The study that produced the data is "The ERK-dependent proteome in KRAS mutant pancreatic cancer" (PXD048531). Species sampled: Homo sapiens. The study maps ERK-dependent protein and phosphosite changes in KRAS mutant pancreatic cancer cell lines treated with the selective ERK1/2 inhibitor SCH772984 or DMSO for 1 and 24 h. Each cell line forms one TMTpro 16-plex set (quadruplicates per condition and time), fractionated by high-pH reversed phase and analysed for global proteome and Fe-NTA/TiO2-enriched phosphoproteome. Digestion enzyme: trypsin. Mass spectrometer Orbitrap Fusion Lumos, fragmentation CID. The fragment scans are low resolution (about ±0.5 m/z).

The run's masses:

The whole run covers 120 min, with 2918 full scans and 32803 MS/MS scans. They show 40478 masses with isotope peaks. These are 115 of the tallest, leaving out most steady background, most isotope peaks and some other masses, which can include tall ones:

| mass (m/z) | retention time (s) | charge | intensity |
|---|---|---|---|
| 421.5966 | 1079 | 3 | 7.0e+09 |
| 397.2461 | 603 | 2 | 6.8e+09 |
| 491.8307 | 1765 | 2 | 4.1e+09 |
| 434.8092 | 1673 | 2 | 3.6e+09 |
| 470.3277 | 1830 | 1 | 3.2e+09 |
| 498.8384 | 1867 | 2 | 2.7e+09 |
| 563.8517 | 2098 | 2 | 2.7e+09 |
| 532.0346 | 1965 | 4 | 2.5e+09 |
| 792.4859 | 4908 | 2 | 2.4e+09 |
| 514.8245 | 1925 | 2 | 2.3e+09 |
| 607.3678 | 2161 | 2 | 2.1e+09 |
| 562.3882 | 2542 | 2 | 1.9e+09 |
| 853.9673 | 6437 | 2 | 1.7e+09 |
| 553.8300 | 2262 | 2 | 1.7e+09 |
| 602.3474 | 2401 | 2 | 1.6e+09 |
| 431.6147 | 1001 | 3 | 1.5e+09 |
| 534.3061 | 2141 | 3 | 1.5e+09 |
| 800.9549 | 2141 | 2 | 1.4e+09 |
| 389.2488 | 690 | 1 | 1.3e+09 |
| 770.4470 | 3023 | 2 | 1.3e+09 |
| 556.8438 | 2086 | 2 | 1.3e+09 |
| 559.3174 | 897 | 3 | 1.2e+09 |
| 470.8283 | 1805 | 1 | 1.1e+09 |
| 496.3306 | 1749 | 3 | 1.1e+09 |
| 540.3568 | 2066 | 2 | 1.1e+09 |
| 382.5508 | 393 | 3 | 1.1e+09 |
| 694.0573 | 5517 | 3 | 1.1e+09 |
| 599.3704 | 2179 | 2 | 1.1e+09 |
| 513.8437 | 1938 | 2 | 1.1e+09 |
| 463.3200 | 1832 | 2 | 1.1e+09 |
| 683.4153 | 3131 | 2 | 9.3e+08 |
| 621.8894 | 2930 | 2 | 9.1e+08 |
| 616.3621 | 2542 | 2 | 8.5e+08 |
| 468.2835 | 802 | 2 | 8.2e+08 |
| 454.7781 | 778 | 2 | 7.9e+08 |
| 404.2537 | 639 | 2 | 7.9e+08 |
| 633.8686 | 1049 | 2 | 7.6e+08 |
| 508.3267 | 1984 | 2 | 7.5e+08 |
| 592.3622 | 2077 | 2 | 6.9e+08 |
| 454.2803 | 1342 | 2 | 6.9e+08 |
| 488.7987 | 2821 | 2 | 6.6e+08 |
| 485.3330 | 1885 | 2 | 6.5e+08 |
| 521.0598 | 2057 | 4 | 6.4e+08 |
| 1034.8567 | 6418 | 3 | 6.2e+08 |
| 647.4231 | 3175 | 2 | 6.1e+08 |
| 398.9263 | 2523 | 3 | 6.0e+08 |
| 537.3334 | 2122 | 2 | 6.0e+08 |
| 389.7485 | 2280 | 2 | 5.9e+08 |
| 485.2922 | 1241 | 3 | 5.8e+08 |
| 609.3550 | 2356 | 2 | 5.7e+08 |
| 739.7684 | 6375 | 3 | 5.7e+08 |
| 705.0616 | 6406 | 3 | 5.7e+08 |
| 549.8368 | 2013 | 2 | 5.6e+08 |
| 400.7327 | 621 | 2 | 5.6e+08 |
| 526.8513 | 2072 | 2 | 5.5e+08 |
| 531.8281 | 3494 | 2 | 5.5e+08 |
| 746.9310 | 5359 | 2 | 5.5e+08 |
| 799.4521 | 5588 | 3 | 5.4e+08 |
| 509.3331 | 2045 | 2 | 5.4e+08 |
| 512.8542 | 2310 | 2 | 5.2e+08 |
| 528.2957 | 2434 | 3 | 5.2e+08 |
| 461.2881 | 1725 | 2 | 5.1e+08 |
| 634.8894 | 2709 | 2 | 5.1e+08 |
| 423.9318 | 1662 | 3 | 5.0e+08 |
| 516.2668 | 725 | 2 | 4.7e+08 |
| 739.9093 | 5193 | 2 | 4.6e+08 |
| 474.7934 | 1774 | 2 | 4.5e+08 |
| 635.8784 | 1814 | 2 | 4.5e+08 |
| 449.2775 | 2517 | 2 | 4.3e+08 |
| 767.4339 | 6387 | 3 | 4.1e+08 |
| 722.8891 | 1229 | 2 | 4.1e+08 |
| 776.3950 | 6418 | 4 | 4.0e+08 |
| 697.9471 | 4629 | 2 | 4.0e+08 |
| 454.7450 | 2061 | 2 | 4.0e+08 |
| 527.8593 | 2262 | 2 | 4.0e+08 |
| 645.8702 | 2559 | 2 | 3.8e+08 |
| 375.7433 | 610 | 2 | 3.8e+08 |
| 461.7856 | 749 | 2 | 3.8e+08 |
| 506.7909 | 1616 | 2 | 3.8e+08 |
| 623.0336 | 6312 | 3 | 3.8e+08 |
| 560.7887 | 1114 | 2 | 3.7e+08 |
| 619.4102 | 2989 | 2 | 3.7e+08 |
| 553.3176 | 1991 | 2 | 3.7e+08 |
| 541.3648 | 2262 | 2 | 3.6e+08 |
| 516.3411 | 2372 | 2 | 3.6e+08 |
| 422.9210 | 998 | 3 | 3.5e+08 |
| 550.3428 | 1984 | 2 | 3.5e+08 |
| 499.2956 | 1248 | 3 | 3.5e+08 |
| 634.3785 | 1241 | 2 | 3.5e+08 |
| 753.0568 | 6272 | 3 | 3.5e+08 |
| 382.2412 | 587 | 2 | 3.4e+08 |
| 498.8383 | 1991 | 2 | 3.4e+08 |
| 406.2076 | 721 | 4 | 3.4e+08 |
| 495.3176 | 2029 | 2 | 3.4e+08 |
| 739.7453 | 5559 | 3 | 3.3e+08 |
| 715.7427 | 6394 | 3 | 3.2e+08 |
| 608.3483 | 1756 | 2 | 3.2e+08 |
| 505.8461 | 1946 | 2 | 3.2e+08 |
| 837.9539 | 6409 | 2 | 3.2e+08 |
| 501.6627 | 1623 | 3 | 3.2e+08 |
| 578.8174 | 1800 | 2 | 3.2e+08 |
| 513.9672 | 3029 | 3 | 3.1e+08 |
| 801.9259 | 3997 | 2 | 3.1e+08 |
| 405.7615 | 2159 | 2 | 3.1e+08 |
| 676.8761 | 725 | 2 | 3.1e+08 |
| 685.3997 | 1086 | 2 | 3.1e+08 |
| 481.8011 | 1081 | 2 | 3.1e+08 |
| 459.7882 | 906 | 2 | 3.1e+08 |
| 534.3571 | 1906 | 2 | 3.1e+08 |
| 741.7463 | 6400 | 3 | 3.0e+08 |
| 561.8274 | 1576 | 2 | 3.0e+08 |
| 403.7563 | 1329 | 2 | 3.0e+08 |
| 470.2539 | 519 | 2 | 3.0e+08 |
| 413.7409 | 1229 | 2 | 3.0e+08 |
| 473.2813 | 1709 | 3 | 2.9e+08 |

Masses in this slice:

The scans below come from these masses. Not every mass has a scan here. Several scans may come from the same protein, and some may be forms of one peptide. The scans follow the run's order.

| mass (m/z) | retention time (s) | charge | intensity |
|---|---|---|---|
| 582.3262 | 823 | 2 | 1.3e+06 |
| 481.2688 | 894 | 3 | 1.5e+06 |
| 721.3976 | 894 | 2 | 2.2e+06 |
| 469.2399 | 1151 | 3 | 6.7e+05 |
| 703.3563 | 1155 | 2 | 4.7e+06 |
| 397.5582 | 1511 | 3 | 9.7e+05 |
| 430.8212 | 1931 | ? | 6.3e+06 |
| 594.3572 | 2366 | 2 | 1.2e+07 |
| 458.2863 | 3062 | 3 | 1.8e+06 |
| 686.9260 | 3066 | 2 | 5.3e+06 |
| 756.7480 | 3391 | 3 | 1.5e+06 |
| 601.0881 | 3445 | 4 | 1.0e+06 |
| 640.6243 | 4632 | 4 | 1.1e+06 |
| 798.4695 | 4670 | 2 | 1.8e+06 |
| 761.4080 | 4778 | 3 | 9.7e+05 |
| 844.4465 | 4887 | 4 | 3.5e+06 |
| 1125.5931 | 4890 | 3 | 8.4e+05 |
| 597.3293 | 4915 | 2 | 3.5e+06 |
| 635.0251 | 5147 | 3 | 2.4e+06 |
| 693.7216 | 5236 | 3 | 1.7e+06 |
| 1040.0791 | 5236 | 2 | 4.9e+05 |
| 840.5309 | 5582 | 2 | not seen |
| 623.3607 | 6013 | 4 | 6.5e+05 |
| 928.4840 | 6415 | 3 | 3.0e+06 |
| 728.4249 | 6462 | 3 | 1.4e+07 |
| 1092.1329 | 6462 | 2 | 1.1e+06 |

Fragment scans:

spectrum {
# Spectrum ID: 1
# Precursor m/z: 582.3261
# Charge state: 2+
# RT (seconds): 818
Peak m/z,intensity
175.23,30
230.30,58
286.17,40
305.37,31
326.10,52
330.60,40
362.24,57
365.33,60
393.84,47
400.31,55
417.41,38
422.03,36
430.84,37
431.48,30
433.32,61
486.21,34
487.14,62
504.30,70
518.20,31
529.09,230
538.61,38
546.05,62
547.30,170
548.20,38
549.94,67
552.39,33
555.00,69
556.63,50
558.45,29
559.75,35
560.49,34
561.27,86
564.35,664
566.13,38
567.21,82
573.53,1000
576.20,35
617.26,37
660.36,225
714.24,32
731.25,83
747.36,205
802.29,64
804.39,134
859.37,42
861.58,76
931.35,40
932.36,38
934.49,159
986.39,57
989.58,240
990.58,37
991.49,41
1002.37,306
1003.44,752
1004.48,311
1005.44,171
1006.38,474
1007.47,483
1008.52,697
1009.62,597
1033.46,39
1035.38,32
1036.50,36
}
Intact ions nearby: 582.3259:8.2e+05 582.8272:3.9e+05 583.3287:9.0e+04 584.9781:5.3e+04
Assignments: y1 at 175.23, y5 at 504.30, y6 at 617.26, y7 at 731.25, y8 at 802.29, b1 at 362.24, b2 at 433.32, b3 at 547.30, b4 at 660.36, b5 at 747.36, b6 at 804.39, b7 at 861.58, b8 at 989.58, y2-NH3 at 286.17, y5-H2O at 486.21, y5-NH3 at 487.14, y7-NH3 at 714.24, b3-H2O at 529.09, prec-H2O++ at 573.53, b3 M+1 at 548.20, b8 M+1 at 990.58
Candidate sequences: {"(+304.21)-GANLSGGQR": "99%"}
Protein: ATP-binding cassette sub-family C member 5 (ABCC5, O15440)

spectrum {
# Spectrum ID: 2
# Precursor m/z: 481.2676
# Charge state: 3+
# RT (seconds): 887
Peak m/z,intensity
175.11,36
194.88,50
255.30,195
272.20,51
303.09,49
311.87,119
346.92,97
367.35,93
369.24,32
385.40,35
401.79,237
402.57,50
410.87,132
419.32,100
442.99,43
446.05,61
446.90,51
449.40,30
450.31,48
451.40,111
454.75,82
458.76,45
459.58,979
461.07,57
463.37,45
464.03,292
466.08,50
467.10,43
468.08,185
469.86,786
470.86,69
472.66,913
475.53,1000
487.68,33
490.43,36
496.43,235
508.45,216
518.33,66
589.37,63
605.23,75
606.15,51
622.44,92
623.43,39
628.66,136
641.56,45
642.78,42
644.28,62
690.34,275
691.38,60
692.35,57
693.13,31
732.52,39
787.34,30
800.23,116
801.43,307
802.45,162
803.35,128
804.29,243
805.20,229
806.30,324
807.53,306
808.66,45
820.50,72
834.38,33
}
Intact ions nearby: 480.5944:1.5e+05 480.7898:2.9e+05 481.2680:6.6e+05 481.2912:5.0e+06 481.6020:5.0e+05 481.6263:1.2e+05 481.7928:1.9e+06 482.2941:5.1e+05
Assignments: y1 at 451.40, y2 at 508.45, y3 at 622.44, y3++ at 311.87, b4++ at 346.92, b5 at 820.50, b7++ at 496.43, b5-H2O++ at 401.79, b1 or y5++ at 419.32, b6++ or y6-H2O++ at 468.08, prec-H2O+++ at 475.53, y3 M+1 at 623.43
Candidate sequences: {"(+304.21)-NADSQNGK(+304.21)": "99%"}
Protein: UDP-N-acetylhexosamine pyrophosphorylase (UAP1, Q16222)

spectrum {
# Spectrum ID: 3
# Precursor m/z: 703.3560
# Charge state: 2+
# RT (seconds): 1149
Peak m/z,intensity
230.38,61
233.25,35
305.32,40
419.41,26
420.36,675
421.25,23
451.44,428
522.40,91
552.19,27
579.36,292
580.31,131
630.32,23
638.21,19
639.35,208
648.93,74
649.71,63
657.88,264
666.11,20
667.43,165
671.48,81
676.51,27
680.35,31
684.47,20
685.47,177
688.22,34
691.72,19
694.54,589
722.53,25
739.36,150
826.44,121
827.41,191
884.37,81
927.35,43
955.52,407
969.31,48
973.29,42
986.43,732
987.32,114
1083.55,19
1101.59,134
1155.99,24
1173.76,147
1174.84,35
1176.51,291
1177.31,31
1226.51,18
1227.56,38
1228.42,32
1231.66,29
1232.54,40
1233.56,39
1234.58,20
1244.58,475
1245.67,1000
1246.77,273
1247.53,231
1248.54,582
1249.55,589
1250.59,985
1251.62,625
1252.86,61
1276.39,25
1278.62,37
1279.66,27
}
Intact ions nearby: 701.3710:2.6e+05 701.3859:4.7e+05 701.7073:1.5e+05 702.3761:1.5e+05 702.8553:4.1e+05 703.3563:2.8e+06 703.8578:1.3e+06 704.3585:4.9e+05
Assignments: y1 at 451.44, y2 at 522.40, y3 at 579.36, y4 at 739.36, y5 at 826.44, y6 at 986.43, b1 at 420.36, b3 at 667.43, b4 at 827.41, b5 at 884.37, b6 at 955.52, y4-NH3 at 722.53, a2 at 552.19, a3 at 639.35, prec-H2O++ at 694.54, b1 M+1 at 421.25, y6 M+1 at 987.32
Candidate sequences: {"(+304.21)-DC(+57.02)SC(+57.02)GAK(+304.21)": "99%"}
Protein: Disintegrin and metalloproteinase domain-containing protein 9 (ADAM9, Q13443)

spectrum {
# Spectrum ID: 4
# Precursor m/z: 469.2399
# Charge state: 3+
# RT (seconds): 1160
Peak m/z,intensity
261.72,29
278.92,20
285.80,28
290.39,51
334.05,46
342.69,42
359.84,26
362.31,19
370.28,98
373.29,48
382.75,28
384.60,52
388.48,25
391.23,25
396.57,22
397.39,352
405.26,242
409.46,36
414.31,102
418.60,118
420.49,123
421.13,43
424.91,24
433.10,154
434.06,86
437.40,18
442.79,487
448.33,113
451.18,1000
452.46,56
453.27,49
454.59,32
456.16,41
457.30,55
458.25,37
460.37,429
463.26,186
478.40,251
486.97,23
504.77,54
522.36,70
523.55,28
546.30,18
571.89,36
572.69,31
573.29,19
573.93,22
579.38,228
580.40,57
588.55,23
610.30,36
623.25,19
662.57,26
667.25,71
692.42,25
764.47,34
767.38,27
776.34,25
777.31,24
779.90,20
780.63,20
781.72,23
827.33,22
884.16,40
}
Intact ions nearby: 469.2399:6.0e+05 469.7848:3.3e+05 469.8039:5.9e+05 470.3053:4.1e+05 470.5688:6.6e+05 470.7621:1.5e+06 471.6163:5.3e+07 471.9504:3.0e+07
The same neutral mass as scan 3, in a different charge state and at about the same time. Shared peaks include that scan's b1, b3, b4, y1, y2 and y3.
Assignments: y1 at 451.18, y2 at 522.36, y3 at 579.38, y4++ at 370.28, b1 at 420.49, b3 at 667.25, b4 at 827.33, b5++ at 442.79, b6++ at 478.40, prec-H2O+++ at 463.26, y2 M+1 at 523.55
Candidate sequences: {"(+304.21)-DC(+57.02)SC(+57.02)GAK(+304.21)": "99%"}
Protein: Disintegrin and metalloproteinase domain-containing protein 9 (ADAM9, Q13443)

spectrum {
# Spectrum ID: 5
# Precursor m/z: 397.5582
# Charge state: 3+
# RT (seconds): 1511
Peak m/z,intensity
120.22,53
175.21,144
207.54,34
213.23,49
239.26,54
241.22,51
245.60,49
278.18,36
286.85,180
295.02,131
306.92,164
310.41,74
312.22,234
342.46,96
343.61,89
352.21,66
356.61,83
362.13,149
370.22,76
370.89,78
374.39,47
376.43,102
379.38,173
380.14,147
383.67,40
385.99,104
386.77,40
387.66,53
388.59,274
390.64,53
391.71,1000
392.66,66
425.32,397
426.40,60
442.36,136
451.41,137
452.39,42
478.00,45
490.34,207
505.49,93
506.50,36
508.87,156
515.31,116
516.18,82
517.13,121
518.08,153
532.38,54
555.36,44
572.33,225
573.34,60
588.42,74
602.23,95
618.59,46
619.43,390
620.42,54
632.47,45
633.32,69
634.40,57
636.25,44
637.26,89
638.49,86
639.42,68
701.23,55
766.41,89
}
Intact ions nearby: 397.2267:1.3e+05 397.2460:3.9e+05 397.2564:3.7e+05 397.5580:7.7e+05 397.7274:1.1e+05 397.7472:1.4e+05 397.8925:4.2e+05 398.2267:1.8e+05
Assignments: y1 at 175.21, y2 at 312.22, y3 at 425.32, y4 at 572.33, y4++ at 286.85, b2 at 490.34, b3 at 619.43, b4 at 766.41, b6++ at 508.87, y4-NH3 at 555.36, prec-H2O+++ at 391.71, Imm-F at 120.22, y3 M+1 at 426.40, y4 M+1 at 573.34, b3 M+1 at 620.42
Candidate sequences: {"(+304.21)-GQEFLHR": "99%"}
Protein: ATP-binding cassette sub-family C member 5 (ABCC5, O15440)

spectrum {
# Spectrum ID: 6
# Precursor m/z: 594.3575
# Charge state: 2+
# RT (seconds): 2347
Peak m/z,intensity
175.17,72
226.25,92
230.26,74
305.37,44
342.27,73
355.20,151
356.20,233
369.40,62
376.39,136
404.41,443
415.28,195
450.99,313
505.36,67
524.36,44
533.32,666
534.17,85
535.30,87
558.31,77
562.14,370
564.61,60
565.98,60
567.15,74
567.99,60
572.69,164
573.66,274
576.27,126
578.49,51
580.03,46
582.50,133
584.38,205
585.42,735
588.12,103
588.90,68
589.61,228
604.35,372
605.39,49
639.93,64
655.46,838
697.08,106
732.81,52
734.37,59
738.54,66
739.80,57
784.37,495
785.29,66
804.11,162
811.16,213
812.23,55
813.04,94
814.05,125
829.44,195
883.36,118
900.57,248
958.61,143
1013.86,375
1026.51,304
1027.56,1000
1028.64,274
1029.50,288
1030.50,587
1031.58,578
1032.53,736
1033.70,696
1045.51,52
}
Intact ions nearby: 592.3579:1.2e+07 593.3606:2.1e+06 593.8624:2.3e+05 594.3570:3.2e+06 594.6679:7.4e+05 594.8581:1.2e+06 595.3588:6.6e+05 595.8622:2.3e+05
Assignments: y1 at 175.17, y5 at 584.38, y6 at 655.46, y7 at 784.37, b1 at 404.41, b2 at 533.32, b3 at 604.35, b5 at 829.44, b6 at 900.57, y3-NH3 at 342.27, a1 at 376.39, a2 at 505.36, a3 at 576.27, prec-H2O++ at 585.42, b2 M+1 at 534.17, b3 M+1 at 605.39, y7 M+1 at 785.29
Candidate sequences: {"(+304.21)-VEAPQALR": "99%"}
Protein: Adenosine kinase (ADK, P55263)

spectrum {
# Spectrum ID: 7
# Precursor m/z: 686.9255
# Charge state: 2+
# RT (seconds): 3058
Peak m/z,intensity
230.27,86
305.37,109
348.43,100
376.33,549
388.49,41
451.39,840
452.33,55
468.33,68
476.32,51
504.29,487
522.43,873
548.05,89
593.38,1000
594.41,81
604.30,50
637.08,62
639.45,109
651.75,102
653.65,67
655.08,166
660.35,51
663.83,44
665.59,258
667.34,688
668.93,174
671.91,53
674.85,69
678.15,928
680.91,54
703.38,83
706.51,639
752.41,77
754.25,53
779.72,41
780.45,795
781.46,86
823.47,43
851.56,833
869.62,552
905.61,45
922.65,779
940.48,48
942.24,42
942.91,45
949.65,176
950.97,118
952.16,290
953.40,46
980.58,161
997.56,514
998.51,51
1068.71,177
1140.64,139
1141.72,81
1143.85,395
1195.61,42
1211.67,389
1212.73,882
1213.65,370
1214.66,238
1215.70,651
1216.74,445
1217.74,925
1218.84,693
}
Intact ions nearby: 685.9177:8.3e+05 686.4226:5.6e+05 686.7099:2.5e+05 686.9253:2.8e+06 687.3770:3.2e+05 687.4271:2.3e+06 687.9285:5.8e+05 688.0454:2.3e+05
Assignments: y1 at 451.39, y2 at 522.43, y3 at 593.38, y4 at 706.51, y5 at 869.62, y6 at 997.56, b1 at 376.33, b2 at 504.29, b3 at 667.34, b4 at 780.45, b5 at 851.56, b6 at 922.65, y6-NH3 at 980.58, b6-NH3 at 905.61, a1 at 348.43, a2 at 476.32, a3 at 639.45, a4 at 752.41, a5 at 823.47, prec-H2O++ at 678.15, y1 M+1 at 452.33, y3 M+1 at 594.41, b4 M+1 at 781.46, y6 M+1 at 998.51
Candidate sequences: {"(+304.21)-AQYLAAK(+304.21)": "99%"}
Protein: CCR4-NOT transcription complex subunit 3 (CNOT3, O75175)

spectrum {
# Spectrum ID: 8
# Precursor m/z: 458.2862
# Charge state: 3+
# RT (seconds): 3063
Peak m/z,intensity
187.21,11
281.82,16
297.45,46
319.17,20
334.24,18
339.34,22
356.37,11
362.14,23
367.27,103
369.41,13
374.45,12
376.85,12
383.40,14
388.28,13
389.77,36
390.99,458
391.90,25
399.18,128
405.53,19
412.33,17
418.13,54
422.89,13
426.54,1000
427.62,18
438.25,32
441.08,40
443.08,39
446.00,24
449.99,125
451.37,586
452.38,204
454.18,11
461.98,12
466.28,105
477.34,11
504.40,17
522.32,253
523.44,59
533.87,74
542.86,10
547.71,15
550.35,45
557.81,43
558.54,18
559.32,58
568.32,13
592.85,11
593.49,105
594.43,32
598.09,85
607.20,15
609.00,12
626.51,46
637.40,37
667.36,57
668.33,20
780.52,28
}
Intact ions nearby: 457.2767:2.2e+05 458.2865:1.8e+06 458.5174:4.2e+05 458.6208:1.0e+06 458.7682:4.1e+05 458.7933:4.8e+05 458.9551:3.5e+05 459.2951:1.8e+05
Same neutral mass as scan 7, in a different charge state and at about the same time. Recurring here: that scan's b3, b4, y1, y2 and y3.
Assignments: y1 at 451.37, y2 at 522.32, y3 at 593.49, y3++ at 297.45, b3 at 667.36, b4 at 780.52, b4++ at 390.99, b5++ at 426.54, y1 M+1 at 452.38, y2 M+1 at 523.44, y3 M+1 at 594.43, b3 M+1 at 668.33
Candidate sequences: {"(+304.21)-AQYLAAK(+304.21)": "90%"}
Protein: CCR4-NOT transcription complex subunit 3 (CNOT3, O75175)

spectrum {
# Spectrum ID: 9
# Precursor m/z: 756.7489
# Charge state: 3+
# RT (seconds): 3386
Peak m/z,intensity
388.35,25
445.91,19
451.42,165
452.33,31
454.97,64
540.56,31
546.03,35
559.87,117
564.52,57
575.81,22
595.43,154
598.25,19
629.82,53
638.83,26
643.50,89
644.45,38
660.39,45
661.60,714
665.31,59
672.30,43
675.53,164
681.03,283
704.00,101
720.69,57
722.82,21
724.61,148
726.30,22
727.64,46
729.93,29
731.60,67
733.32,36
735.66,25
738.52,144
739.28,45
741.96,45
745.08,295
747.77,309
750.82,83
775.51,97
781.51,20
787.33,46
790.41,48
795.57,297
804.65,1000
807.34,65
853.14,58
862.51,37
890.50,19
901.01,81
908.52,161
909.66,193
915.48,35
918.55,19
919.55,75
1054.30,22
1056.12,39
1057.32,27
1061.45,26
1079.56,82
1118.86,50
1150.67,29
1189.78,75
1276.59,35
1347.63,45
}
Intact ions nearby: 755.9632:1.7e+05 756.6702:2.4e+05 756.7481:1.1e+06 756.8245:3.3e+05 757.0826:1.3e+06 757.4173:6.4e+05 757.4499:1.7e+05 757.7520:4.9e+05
Assignments: y1 at 451.42, y2 at 564.52, y3 at 661.60, y4 at 775.51, y4++ at 388.35, y5 at 862.51, y6 at 919.55, y7 at 1079.56, y7++ at 540.56, y8 at 1150.67, y8++ at 575.81, y10++ at 681.03, y11++ at 731.60, b4 at 807.34, b5 at 908.52, b7++ at 559.87, b8 at 1189.78, b8++ at 595.43, b9++ at 675.53, b10++ at 704.00, b11++ at 747.77, b12++ at 804.65, b13++ at 853.14, b14++ at 909.66, y3-H2O at 643.50, b5-H2O at 890.50, b11-H2O++ at 738.52, b12-H2O++ at 795.57, prec-H2O+++ at 750.82, y1 M+1 at 452.33
Candidate sequences: {"(+304.21)-TTHYTPLAC(+57.02)GSNPLK(+304.21)": "99%"}
Protein: H/ACA ribonucleoprotein complex subunit DKC1 (DKC1, O60832)

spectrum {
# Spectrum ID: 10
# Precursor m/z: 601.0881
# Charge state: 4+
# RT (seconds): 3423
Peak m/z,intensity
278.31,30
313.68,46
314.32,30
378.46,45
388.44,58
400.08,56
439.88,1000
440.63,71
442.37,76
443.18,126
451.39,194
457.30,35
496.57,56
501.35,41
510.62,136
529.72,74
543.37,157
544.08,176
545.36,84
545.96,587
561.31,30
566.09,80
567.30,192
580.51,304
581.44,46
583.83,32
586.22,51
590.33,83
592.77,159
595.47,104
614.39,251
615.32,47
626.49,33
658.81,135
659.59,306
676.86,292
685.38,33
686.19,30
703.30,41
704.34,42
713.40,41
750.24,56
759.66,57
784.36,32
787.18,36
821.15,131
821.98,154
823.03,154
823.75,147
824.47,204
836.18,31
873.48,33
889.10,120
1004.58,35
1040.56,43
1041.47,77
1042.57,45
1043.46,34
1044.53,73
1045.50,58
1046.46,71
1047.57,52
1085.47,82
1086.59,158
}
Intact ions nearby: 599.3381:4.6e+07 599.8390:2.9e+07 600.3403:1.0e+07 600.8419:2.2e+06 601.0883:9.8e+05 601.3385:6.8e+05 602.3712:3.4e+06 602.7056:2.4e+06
Assignments: y5 at 590.33, y6 at 703.30, y8 at 873.48, y10 at 1085.47, y10++ at 543.37, y11++ at 759.66, y13+++ at 592.77, b1 at 442.37, b3 at 626.49, b5++ at 443.18, b6++ at 658.81, b6+++ at 439.88, b8+++ at 510.62, b10+++ at 567.30, y6-H2O at 685.38
Candidate sequences: {"(+304.21)-HLAEEK(+304.21)PDGLINEATR": "99%"}
Protein: Zinc-regulated GTPase metalloprotein activator 1B (ZNG1B, Q8IUF1)

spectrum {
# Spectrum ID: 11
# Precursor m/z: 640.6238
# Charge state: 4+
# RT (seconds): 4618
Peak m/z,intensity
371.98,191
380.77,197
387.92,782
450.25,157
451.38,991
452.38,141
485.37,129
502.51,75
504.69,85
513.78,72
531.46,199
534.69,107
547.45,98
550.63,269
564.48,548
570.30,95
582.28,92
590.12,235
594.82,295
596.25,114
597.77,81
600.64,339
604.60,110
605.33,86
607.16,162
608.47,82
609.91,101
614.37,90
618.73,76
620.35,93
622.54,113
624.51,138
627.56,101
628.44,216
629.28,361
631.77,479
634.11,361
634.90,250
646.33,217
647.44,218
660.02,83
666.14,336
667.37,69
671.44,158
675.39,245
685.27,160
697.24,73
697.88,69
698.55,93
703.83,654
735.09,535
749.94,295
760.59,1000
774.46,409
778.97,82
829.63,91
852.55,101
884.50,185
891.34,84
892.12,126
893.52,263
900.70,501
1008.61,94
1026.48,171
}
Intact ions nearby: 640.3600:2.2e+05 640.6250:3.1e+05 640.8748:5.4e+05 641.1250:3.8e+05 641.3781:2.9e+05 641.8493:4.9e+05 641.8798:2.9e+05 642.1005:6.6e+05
Assignments: y1 at 451.38, y2 at 564.48, y4 at 774.46, y4++ at 387.92, y6++ at 502.51, y8++ at 609.91, y13++ at 900.70, b3 at 647.44, b4 at 760.59, b9++ at 671.44, b11++ at 778.97, b13++ at 893.52, y2-NH3 at 547.45, b12++ or a5 at 829.63, y1 M+1 at 452.38
Candidate sequences: {"(+304.21)-IQTLPNQNQSQTQPLLK(+304.21)": "90%"}
Protein: Cell division cycle and apoptosis regulator protein 1 (CCAR1, Q8IX12)

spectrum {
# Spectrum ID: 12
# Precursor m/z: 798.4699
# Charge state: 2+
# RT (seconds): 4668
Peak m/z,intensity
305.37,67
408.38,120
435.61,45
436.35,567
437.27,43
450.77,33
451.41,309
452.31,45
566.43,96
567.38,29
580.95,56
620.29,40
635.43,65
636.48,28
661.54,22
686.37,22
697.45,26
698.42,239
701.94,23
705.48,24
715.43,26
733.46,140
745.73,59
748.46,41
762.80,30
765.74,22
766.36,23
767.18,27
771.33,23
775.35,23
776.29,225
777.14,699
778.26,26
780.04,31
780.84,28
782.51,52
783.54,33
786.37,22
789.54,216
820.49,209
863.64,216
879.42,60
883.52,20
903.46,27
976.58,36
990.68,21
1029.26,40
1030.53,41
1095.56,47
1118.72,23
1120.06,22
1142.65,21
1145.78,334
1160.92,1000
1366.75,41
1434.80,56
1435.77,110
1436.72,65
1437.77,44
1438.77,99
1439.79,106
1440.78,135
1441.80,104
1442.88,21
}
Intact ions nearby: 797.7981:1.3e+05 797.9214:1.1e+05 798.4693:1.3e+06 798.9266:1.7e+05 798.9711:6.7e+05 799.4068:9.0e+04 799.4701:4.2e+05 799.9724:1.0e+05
Assignments: y1 at 451.41, y2 at 566.43, y5 at 863.64, y8 at 1160.92, y8++ at 580.95, b1 at 436.35, b3 at 620.29, b4 at 733.46, b5 at 820.49, b7 at 1030.53, b8 at 1145.78, y3-H2O at 661.54, b4-H2O at 715.43, a1 at 408.38, a4 at 705.48, prec-H2O++ at 789.54, b1 M+1 at 437.27, y1 M+1 at 452.31, y2 M+1 at 567.38
Candidate sequences: {"(+304.21)-MPSLSPIDK(+304.21)": "99%"}
Protein: Unconventional myosin-Ib (MYO1B, O43795)

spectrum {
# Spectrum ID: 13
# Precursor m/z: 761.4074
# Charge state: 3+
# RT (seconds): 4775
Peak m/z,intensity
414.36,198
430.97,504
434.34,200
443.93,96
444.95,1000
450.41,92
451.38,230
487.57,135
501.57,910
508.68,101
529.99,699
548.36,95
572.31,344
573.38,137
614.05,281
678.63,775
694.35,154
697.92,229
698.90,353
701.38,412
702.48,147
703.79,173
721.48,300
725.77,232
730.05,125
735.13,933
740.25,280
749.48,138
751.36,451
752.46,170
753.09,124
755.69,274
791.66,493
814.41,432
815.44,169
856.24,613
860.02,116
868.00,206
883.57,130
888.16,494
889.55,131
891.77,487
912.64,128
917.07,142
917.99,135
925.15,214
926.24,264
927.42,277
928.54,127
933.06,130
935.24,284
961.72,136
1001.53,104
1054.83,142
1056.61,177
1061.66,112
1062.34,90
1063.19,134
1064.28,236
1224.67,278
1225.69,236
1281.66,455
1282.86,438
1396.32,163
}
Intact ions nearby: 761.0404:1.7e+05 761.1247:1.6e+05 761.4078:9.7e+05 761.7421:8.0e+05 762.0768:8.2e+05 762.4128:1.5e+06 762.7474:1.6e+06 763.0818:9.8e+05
Assignments: y4 at 414.36, y6 at 572.31, y7 at 701.38, y8 at 814.41, y9 at 927.42, y10 at 1056.61, y12 at 1224.67, y13 at 1281.66, y14++ at 697.92, y18++ at 925.15, b1 at 434.34, b3 at 694.35, b4 at 751.36, b5++ at 444.95, b6 at 1001.53, b6++ at 501.57, b7++ at 529.99, b9++ at 614.05, b10++ at 678.63, b11++ at 735.13, b12++ at 791.66, b13++ at 856.24, b14++ at 891.77, b15++ at 935.24, b18++ at 1054.83, prec-H2O+++ at 755.69, y6 M+1 at 573.38, y7 M+1 at 702.48, b4 M+1 at 752.46, y8 M+1 at 815.44, y9 M+1 at 928.54, y12 M+1 at 1225.69, y13 M+1 at 1282.86
Candidate sequences: {"(+304.21)-EPYGHLGPAELLEASPAAR": "99%"}
Protein: Ribosomal oxygenase 1 (RIOX1, Q9H6W3)

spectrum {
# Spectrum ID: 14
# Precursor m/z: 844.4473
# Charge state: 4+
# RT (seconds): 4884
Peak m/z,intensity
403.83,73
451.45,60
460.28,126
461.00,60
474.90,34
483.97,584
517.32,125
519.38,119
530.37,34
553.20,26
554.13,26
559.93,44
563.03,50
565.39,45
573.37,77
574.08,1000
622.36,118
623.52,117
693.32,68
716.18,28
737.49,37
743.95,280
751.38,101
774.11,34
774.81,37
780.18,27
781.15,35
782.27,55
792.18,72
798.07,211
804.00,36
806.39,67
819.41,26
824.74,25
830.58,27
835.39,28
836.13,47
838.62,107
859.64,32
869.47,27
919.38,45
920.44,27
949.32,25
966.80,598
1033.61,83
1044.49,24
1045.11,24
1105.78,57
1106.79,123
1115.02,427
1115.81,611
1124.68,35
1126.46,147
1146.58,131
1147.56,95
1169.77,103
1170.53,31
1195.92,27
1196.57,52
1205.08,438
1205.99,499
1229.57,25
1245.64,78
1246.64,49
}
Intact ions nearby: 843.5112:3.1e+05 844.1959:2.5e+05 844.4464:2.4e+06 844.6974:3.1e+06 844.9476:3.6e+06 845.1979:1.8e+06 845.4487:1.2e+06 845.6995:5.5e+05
Assignments: y1 at 451.45, y2 at 565.39, y3 at 622.36, y5 at 869.47, y6 at 966.80, y6++ at 483.97, y7++ at 519.38, y8 at 1124.68, y15++ at 1115.02, y15+++ at 743.95, b4 at 693.32, b5 at 806.39, b6 at 919.38, b6++ at 460.28, b7 at 1033.61, b7++ at 517.32, b8 at 1146.58, b8++ at 574.08, b10++ at 838.62, b15++ at 1126.46, b16++ at 1169.77, b17++ at 1205.08, b6 M+1 at 920.44, b8 M+1 at 1147.56
Candidate sequences: {"(+304.21)-GGNC(+57.02)LLNIPK(+304.21)PDEAYSAPSC(+57.02)GNK(+304.21)": "99%"}
Protein: Disintegrin and metalloproteinase domain-containing protein 9 (ADAM9, Q13443)

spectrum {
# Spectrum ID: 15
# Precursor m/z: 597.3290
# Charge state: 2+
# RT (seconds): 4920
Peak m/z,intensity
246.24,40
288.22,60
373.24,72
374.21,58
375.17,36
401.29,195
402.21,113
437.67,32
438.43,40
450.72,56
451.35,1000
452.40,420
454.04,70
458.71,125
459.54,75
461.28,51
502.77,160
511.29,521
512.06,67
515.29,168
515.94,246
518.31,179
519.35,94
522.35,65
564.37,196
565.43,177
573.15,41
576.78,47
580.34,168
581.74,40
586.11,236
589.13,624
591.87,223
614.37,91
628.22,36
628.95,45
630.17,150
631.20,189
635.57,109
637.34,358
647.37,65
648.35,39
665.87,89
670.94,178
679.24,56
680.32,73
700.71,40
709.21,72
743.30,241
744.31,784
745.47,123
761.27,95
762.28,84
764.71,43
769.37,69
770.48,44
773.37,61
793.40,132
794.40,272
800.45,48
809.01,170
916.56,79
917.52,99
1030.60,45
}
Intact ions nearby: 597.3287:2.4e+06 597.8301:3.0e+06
Assignments: y1 at 451.35, y2 at 564.37, y3 at 679.24, y4 at 793.40, y6++ at 511.29, b2 at 288.22, b3 at 401.29, b4 at 515.29, b5 at 630.17, b6 at 743.30, a3 at 373.24, prec-NH3++ at 589.13, y1 M+1 at 452.40
Candidate sequences: {"(+42.01)-MNINDLK(+304.21)": "98%"}
Protein: UDP-N-acetylhexosamine pyrophosphorylase (UAP1, Q16222)

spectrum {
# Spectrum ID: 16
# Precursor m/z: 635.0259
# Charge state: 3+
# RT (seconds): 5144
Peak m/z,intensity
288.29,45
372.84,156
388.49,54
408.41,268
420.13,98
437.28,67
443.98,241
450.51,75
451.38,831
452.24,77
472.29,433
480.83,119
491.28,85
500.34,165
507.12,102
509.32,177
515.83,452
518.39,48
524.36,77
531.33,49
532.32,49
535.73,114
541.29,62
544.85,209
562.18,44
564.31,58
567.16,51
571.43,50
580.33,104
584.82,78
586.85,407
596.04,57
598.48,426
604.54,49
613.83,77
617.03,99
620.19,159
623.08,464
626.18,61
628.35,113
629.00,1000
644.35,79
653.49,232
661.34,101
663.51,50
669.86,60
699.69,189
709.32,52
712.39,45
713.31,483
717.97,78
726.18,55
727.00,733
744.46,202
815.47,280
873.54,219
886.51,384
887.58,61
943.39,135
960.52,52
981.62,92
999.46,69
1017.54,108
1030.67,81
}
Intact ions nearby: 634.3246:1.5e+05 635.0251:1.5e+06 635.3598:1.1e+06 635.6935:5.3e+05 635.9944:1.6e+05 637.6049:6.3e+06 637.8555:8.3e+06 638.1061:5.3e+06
Assignments: y1 at 451.38, y2 at 598.48, y3 at 713.31, y4 at 873.54, y4++ at 437.28, y5 at 960.52, y5++ at 480.83, y6 at 1017.54, y6++ at 509.32, y7++ at 544.85, b2 at 518.39, b4 at 744.46, b4++ at 372.84, b5 at 815.47, b5++ at 408.41, b6 at 886.51, b6++ at 443.98, b7++ at 472.29, b8 at 1030.67, b8++ at 515.83, b10++ at 653.49, b11++ at 727.00, y6-H2O at 999.46, y7-H2O++ at 535.73, b9-H2O++ at 586.85, b2-H2O or y6-H2O++ at 500.34, y8++ or y2-H2O at 580.33, y5-NH3 or b7 at 943.39, prec-H2O+++ at 629.00, y1 M+1 at 452.24, b6 M+1 at 887.58
Candidate sequences: {"(+304.21)-NVLLAAGSC(+57.02)DFK(+304.21)": "99%"}
Protein: Actin-related protein 2/3 complex subunit 1A (ARPC1A, Q92747) (or a close relative)

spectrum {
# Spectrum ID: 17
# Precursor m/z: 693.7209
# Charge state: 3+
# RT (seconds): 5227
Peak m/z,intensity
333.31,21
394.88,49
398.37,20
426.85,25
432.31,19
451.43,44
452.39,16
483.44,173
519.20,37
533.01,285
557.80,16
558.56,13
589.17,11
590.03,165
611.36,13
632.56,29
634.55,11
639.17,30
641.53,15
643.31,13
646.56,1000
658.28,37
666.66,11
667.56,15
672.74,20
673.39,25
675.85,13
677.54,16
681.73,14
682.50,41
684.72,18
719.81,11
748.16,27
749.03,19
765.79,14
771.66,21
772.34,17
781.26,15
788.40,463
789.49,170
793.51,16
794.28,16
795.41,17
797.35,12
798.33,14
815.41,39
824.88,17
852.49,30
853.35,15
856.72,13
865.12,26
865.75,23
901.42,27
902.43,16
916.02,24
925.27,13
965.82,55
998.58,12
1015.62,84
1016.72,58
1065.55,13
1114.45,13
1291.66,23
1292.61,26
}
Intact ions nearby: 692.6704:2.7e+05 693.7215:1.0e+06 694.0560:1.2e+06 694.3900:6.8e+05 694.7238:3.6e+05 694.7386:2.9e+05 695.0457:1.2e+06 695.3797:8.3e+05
Assignments: y3 at 333.31, y5 at 519.20, y8 at 788.40, y8++ at 394.88, y9 at 901.42, y9++ at 451.43, y10 at 1015.62, b5 at 852.49, b6++ at 483.44, b9 at 1291.66, b9++ at 646.56, y7-H2O at 673.39, b13-H2O++ at 815.41, b14-H2O++ at 865.12, b2 or b7++ at 533.01, b8++ or y6 at 590.03, y8 M+1 at 789.49, b5 M+1 at 853.35, y9 M+1 at 902.43, y10 M+1 at 1016.72
Candidate sequences: {"(+304.21)-NNYVGLVNIPTASVTGR": "99%"}
Protein: Ras GTPase-activating protein nGAP (RASAL2, Q9UJF2)

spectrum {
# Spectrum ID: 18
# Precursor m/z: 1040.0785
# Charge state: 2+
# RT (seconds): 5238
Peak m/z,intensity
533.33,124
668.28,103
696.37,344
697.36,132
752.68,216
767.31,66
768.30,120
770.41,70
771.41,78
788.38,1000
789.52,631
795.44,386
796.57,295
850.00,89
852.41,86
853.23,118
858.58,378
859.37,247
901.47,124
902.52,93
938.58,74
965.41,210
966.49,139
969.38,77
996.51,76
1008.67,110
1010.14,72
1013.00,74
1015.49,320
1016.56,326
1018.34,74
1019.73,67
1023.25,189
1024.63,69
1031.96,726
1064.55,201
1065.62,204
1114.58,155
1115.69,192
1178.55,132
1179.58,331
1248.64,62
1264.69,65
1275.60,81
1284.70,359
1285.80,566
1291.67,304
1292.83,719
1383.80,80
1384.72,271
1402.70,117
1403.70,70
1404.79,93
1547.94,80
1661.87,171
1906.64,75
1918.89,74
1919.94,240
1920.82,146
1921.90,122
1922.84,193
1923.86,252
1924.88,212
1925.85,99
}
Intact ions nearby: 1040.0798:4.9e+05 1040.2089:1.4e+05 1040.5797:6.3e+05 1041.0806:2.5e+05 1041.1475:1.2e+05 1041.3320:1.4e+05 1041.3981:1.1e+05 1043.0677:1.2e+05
Same neutral mass as scan 17, in a different charge state and at about the same time. Recurring here: that scan's b5, b9, y8, y9 and y10.
Assignments: y8 at 788.38, y9 at 901.47, y10 at 1015.49, y11 at 1114.58, y13 at 1284.70, y14 at 1383.80, b2 at 533.33, b3 at 696.37, b4 at 795.44, b5 at 852.41, b6 at 965.41, b7 at 1064.55, b8 at 1178.55, b9 at 1291.67, y8-H2O at 770.41, y8-NH3 at 771.41, a3 at 668.28, a4 at 767.31, prec-NH3++ at 1031.96, b3 M+1 at 697.36, y8 M+1 at 789.52, b6 M+1 at 966.49
Candidate sequences: {"(+304.21)-NNYVGLVNIPTASVTGR": "99%"}
Protein: Ras GTPase-activating protein nGAP (RASAL2, Q9UJF2)

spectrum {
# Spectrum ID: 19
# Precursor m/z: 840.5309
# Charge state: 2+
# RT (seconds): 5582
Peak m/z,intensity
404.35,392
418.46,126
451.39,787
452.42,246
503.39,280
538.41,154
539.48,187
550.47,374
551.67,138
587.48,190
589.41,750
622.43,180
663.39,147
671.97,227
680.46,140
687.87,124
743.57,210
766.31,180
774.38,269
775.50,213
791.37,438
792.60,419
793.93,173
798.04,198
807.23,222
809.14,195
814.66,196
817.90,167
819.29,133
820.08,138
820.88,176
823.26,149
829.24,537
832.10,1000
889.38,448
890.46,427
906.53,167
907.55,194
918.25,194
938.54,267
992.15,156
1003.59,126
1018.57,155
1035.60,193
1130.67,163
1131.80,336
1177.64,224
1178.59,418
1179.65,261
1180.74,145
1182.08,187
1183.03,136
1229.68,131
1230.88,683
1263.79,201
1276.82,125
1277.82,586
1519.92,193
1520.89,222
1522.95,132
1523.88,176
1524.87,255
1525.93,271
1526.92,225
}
Assignments: y1 at 451.39, y2 at 550.47, y3 at 663.39, y4 at 791.37, y5 at 906.53, y8 at 1177.64, y8++ at 589.41, y9 at 1276.82, b1 at 404.35, b2 at 503.39, b6 at 889.38, b8 at 1130.67, b9 at 1229.68, y1 M+1 at 452.42, y2 M+1 at 551.67
Candidate sequences: {"(+304.21)-VVGTIDQLVK(+304.21)": "99%"}
Protein: SURP and G-patch domain-containing protein 2 (SUGP2, Q8IX01)

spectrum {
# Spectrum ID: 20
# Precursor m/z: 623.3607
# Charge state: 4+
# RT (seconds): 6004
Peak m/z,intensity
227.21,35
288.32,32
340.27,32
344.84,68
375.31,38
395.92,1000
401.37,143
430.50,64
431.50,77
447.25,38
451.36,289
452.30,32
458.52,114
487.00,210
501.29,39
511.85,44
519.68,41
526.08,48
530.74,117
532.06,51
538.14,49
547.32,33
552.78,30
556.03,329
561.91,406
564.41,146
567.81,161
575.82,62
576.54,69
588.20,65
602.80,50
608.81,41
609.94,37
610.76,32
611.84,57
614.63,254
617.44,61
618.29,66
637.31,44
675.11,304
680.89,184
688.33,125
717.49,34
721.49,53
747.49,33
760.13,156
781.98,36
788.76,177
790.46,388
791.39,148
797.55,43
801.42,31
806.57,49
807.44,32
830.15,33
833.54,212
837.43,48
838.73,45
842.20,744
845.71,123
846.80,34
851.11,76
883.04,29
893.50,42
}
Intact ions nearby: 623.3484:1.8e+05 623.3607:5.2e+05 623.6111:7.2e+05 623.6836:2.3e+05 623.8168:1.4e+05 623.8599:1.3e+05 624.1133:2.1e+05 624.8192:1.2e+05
Assignments: y1 at 451.36, y2 at 564.41, y4 at 790.46, y4++ at 395.92, y11++ at 760.13, y12++ at 788.76, y13++ at 845.71, b2 at 447.25, b5 at 688.33, b6 at 801.42, b6++ at 401.37, b7++ at 458.52, b8++ at 487.00, b15-H2O++ at 842.20, y1 M+1 at 452.30, y4 M+1 at 791.39
Candidate sequences: {"(+304.21)-AAGALLNGPPQFSTAPEIK(+304.21)": "99%"}
Protein: CCR4-NOT transcription complex subunit 3 (CNOT3, O75175)

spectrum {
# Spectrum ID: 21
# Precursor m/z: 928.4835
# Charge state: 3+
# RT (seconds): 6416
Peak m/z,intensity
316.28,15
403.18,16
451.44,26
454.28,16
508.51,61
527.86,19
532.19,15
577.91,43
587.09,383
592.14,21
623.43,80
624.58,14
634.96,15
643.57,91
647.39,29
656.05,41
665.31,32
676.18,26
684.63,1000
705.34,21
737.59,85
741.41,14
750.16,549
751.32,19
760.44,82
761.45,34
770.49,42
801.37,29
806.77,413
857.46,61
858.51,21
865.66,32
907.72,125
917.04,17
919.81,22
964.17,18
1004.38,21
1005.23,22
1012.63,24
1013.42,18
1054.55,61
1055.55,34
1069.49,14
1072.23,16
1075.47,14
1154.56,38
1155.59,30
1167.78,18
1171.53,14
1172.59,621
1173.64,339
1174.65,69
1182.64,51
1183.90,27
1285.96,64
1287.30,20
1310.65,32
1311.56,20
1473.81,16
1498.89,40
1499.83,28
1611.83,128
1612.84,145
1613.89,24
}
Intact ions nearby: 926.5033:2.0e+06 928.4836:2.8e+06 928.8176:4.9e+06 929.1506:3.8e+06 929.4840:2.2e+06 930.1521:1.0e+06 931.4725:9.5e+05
Assignments: y1 at 451.44, y2 at 508.51, y3 at 623.43, y4 at 770.49, y5 at 857.46, y6 at 1004.38, y8 at 1172.59, y8++ at 587.09, y9++ at 643.57, y11 at 1473.81, y11++ at 737.59, y12++ at 801.37, y13++ at 865.66, y15++ at 1012.63, b3 at 647.39, b4 at 760.44, b5 at 907.72, b6 at 1054.55, b7 at 1182.64, b8 at 1310.65, b9++ at 684.63, b10 at 1498.89, b10++ at 750.16, b11 at 1611.83, b11++ at 806.77, y8-H2O at 1154.56, y3 M+1 at 624.58, b4 M+1 at 761.45, y5 M+1 at 858.51, b6 M+1 at 1055.55, y8 M+1 at 1173.64, b8 M+1 at 1311.56, b10 M+1 at 1499.83, b11 M+1 at 1612.84
Candidate sequences: {"(+304.21)-ENVIFFQQGMLPAM(+15.99)SFDGK(+304.21)": "99%"}
Protein: UDP-N-acetylhexosamine pyrophosphorylase (UAP1, Q16222)

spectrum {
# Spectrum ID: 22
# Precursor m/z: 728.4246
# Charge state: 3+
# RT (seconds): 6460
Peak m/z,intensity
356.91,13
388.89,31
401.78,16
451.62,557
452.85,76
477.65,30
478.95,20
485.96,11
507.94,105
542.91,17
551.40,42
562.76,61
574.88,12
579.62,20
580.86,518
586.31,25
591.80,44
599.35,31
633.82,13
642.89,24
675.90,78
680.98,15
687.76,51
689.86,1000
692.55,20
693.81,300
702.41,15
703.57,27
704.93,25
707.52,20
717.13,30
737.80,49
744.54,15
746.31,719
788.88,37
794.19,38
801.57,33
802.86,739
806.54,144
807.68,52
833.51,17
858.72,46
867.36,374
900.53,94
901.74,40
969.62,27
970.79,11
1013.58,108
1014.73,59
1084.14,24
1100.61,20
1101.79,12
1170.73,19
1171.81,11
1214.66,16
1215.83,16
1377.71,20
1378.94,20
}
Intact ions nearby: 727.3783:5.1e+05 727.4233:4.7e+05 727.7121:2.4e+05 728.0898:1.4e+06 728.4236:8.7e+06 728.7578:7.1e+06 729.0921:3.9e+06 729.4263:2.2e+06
Assignments: y1 at 451.62, y3 at 693.81, y4 at 806.54, y5 at 969.62, b6 at 801.57, b7 at 900.53, b8 at 1013.58, b9 at 1100.61, b11++ at 689.86, b12++ at 746.31, b13++ at 802.86, b14++ at 867.36, y4 M+1 at 807.68, y5 M+1 at 970.79, b8 M+1 at 1014.73, b9 M+1 at 1101.79
Candidate sequences: {"(+304.21)-GDPLGGVISNYLLEK(+304.21)": "99%"}
Protein: Unconventional myosin-Ib (MYO1B, O43795)

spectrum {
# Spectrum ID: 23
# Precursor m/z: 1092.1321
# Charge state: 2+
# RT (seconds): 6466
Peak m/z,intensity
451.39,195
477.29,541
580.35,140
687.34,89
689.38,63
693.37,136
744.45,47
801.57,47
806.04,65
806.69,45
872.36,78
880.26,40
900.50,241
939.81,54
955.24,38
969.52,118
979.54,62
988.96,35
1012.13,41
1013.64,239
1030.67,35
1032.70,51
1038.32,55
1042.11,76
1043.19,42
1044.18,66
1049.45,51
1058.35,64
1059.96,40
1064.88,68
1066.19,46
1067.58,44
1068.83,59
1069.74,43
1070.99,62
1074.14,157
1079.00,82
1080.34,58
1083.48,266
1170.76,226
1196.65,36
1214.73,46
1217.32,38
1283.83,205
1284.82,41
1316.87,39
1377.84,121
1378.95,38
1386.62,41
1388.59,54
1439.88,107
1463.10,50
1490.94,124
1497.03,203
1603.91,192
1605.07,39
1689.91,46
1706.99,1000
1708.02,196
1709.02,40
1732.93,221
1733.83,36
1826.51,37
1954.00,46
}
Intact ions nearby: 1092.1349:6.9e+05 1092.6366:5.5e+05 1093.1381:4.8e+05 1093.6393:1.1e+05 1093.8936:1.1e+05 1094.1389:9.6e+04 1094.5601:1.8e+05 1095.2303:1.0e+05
The same neutral mass as scan 22, in a different charge state and at about the same time. Recurring here: scan 22's b6, b7, b8, y1, y3, y4 and y5.
Assignments: y1 at 451.39, y2 at 580.35, y3 at 693.37, y4 at 806.69, y5 at 969.52, y7 at 1170.76, y8 at 1283.83, y10 at 1439.88, y11 at 1497.03, y13 at 1706.99, b2 at 477.29, b4 at 687.34, b5 at 744.45, b6 at 801.57, b7 at 900.50, b8 at 1013.64, b10 at 1214.73, b11 at 1377.84, b12 at 1490.94, b13 at 1603.91, b14 at 1732.93, y13-NH3 at 1689.91, b10-H2O at 1196.65, y8 M+1 at 1284.82, b11 M+1 at 1378.95, b13 M+1 at 1605.07, y13 M+1 at 1708.02, b14 M+1 at 1733.83
Candidate sequences: {"(+304.21)-GDPLGGVISNYLLEK(+304.21)": "99%"}
Protein: Unconventional myosin-Ib (MYO1B, O43795)

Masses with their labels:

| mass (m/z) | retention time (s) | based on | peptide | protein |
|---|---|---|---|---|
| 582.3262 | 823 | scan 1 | (+304.21)-GANLSGGQR | ABCC5 |
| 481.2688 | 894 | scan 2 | (+304.21)-NADSQNGK(+304.21) | UAP1 |
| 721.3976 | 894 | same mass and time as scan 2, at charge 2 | (+304.21)-NADSQNGK(+304.21) | UAP1 |
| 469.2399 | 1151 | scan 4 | (+304.21)-DC(+57.02)SC(+57.02)GAK(+304.21) | ADAM9 |
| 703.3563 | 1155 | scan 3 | (+304.21)-DC(+57.02)SC(+57.02)GAK(+304.21) | ADAM9 |
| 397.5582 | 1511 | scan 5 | (+304.21)-GQEFLHR | ABCC5 |
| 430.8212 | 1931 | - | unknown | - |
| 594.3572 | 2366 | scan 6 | (+304.21)-VEAPQALR | ADK |
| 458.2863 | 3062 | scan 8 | (+304.21)-AQYLAAK(+304.21) | CNOT3 |
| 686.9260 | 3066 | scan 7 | (+304.21)-AQYLAAK(+304.21) | CNOT3 |
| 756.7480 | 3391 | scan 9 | (+304.21)-TTHYTPLAC(+57.02)GSNPLK(+304.21) | DKC1 |
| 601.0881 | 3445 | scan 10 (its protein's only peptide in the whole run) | (+304.21)-HLAEEK(+304.21)PDGLINEATR | ZNG1B (rests on one peptide) |
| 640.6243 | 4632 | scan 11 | (+304.21)-IQTLPNQNQSQTQPLLK(+304.21) | CCAR1 |
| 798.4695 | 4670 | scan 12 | (+304.21)-MPSLSPIDK(+304.21) | MYO1B |
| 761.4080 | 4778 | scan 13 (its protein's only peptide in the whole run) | (+304.21)-EPYGHLGPAELLEASPAAR | RIOX1 (rests on one peptide) |
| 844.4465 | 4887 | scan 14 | (+304.21)-GGNC(+57.02)LLNIPK(+304.21)PDEAYSAPSC(+57.02)GNK(+304.21) | ADAM9 |
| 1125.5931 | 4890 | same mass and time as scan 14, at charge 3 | (+304.21)-GGNC(+57.02)LLNIPK(+304.21)PDEAYSAPSC(+57.02)GNK(+304.21) | ADAM9 |
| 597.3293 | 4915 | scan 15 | (+42.01)-MNINDLK(+304.21) | UAP1 |
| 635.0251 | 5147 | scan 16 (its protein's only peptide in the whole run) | (+304.21)-NVLLAAGSC(+57.02)DFK(+304.21) | ARPC1A (or a close relative) (rests on one peptide) |
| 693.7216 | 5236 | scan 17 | (+304.21)-NNYVGLVNIPTASVTGR | RASAL2 |
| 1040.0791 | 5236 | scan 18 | (+304.21)-NNYVGLVNIPTASVTGR | RASAL2 |
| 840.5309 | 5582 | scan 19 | (+304.21)-VVGTIDQLVK(+304.21) | SUGP2 |
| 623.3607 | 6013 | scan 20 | (+304.21)-AAGALLNGPPQFSTAPEIK(+304.21) | CNOT3 |
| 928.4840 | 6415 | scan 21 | (+304.21)-ENVIFFQQGMLPAM(+15.99)SFDGK(+304.21) | UAP1 |
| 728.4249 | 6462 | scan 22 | (+304.21)-GDPLGGVISNYLLEK(+304.21) | MYO1B |
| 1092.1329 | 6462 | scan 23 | (+304.21)-GDPLGGVISNYLLEK(+304.21) | MYO1B |

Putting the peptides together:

- Scans 1 and 5: 2 peptides of ATP-binding cassette sub-family C member 5 (ABCC5, O15440). These scans cover residues 682-690 and 1070-1076 of its 1437 residues.
- Scans 2, 15 and 21: 3 peptides of UDP-N-acetylhexosamine pyrophosphorylase (UAP1, Q16222). These scans cover residues 1-7, 189-207 and 408-415 of its 522 residues.
- Scans 3, 4 and 14: 2 peptides of Disintegrin and metalloproteinase domain-containing protein 9 (ADAM9, Q13443). These scans cover residues 362-368 and 398-420 of its 819 residues.
- Scans 7, 8 and 20: 2 peptides of CCR4-NOT transcription complex subunit 3 (CNOT3, O75175). These scans cover residues 517-535 and 683-689 of its 753 residues.
- Scans 12, 22 and 23: 2 peptides of Unconventional myosin-Ib (MYO1B, O43795). These scans cover residues 178-192 and 889-897 of its 1136 residues.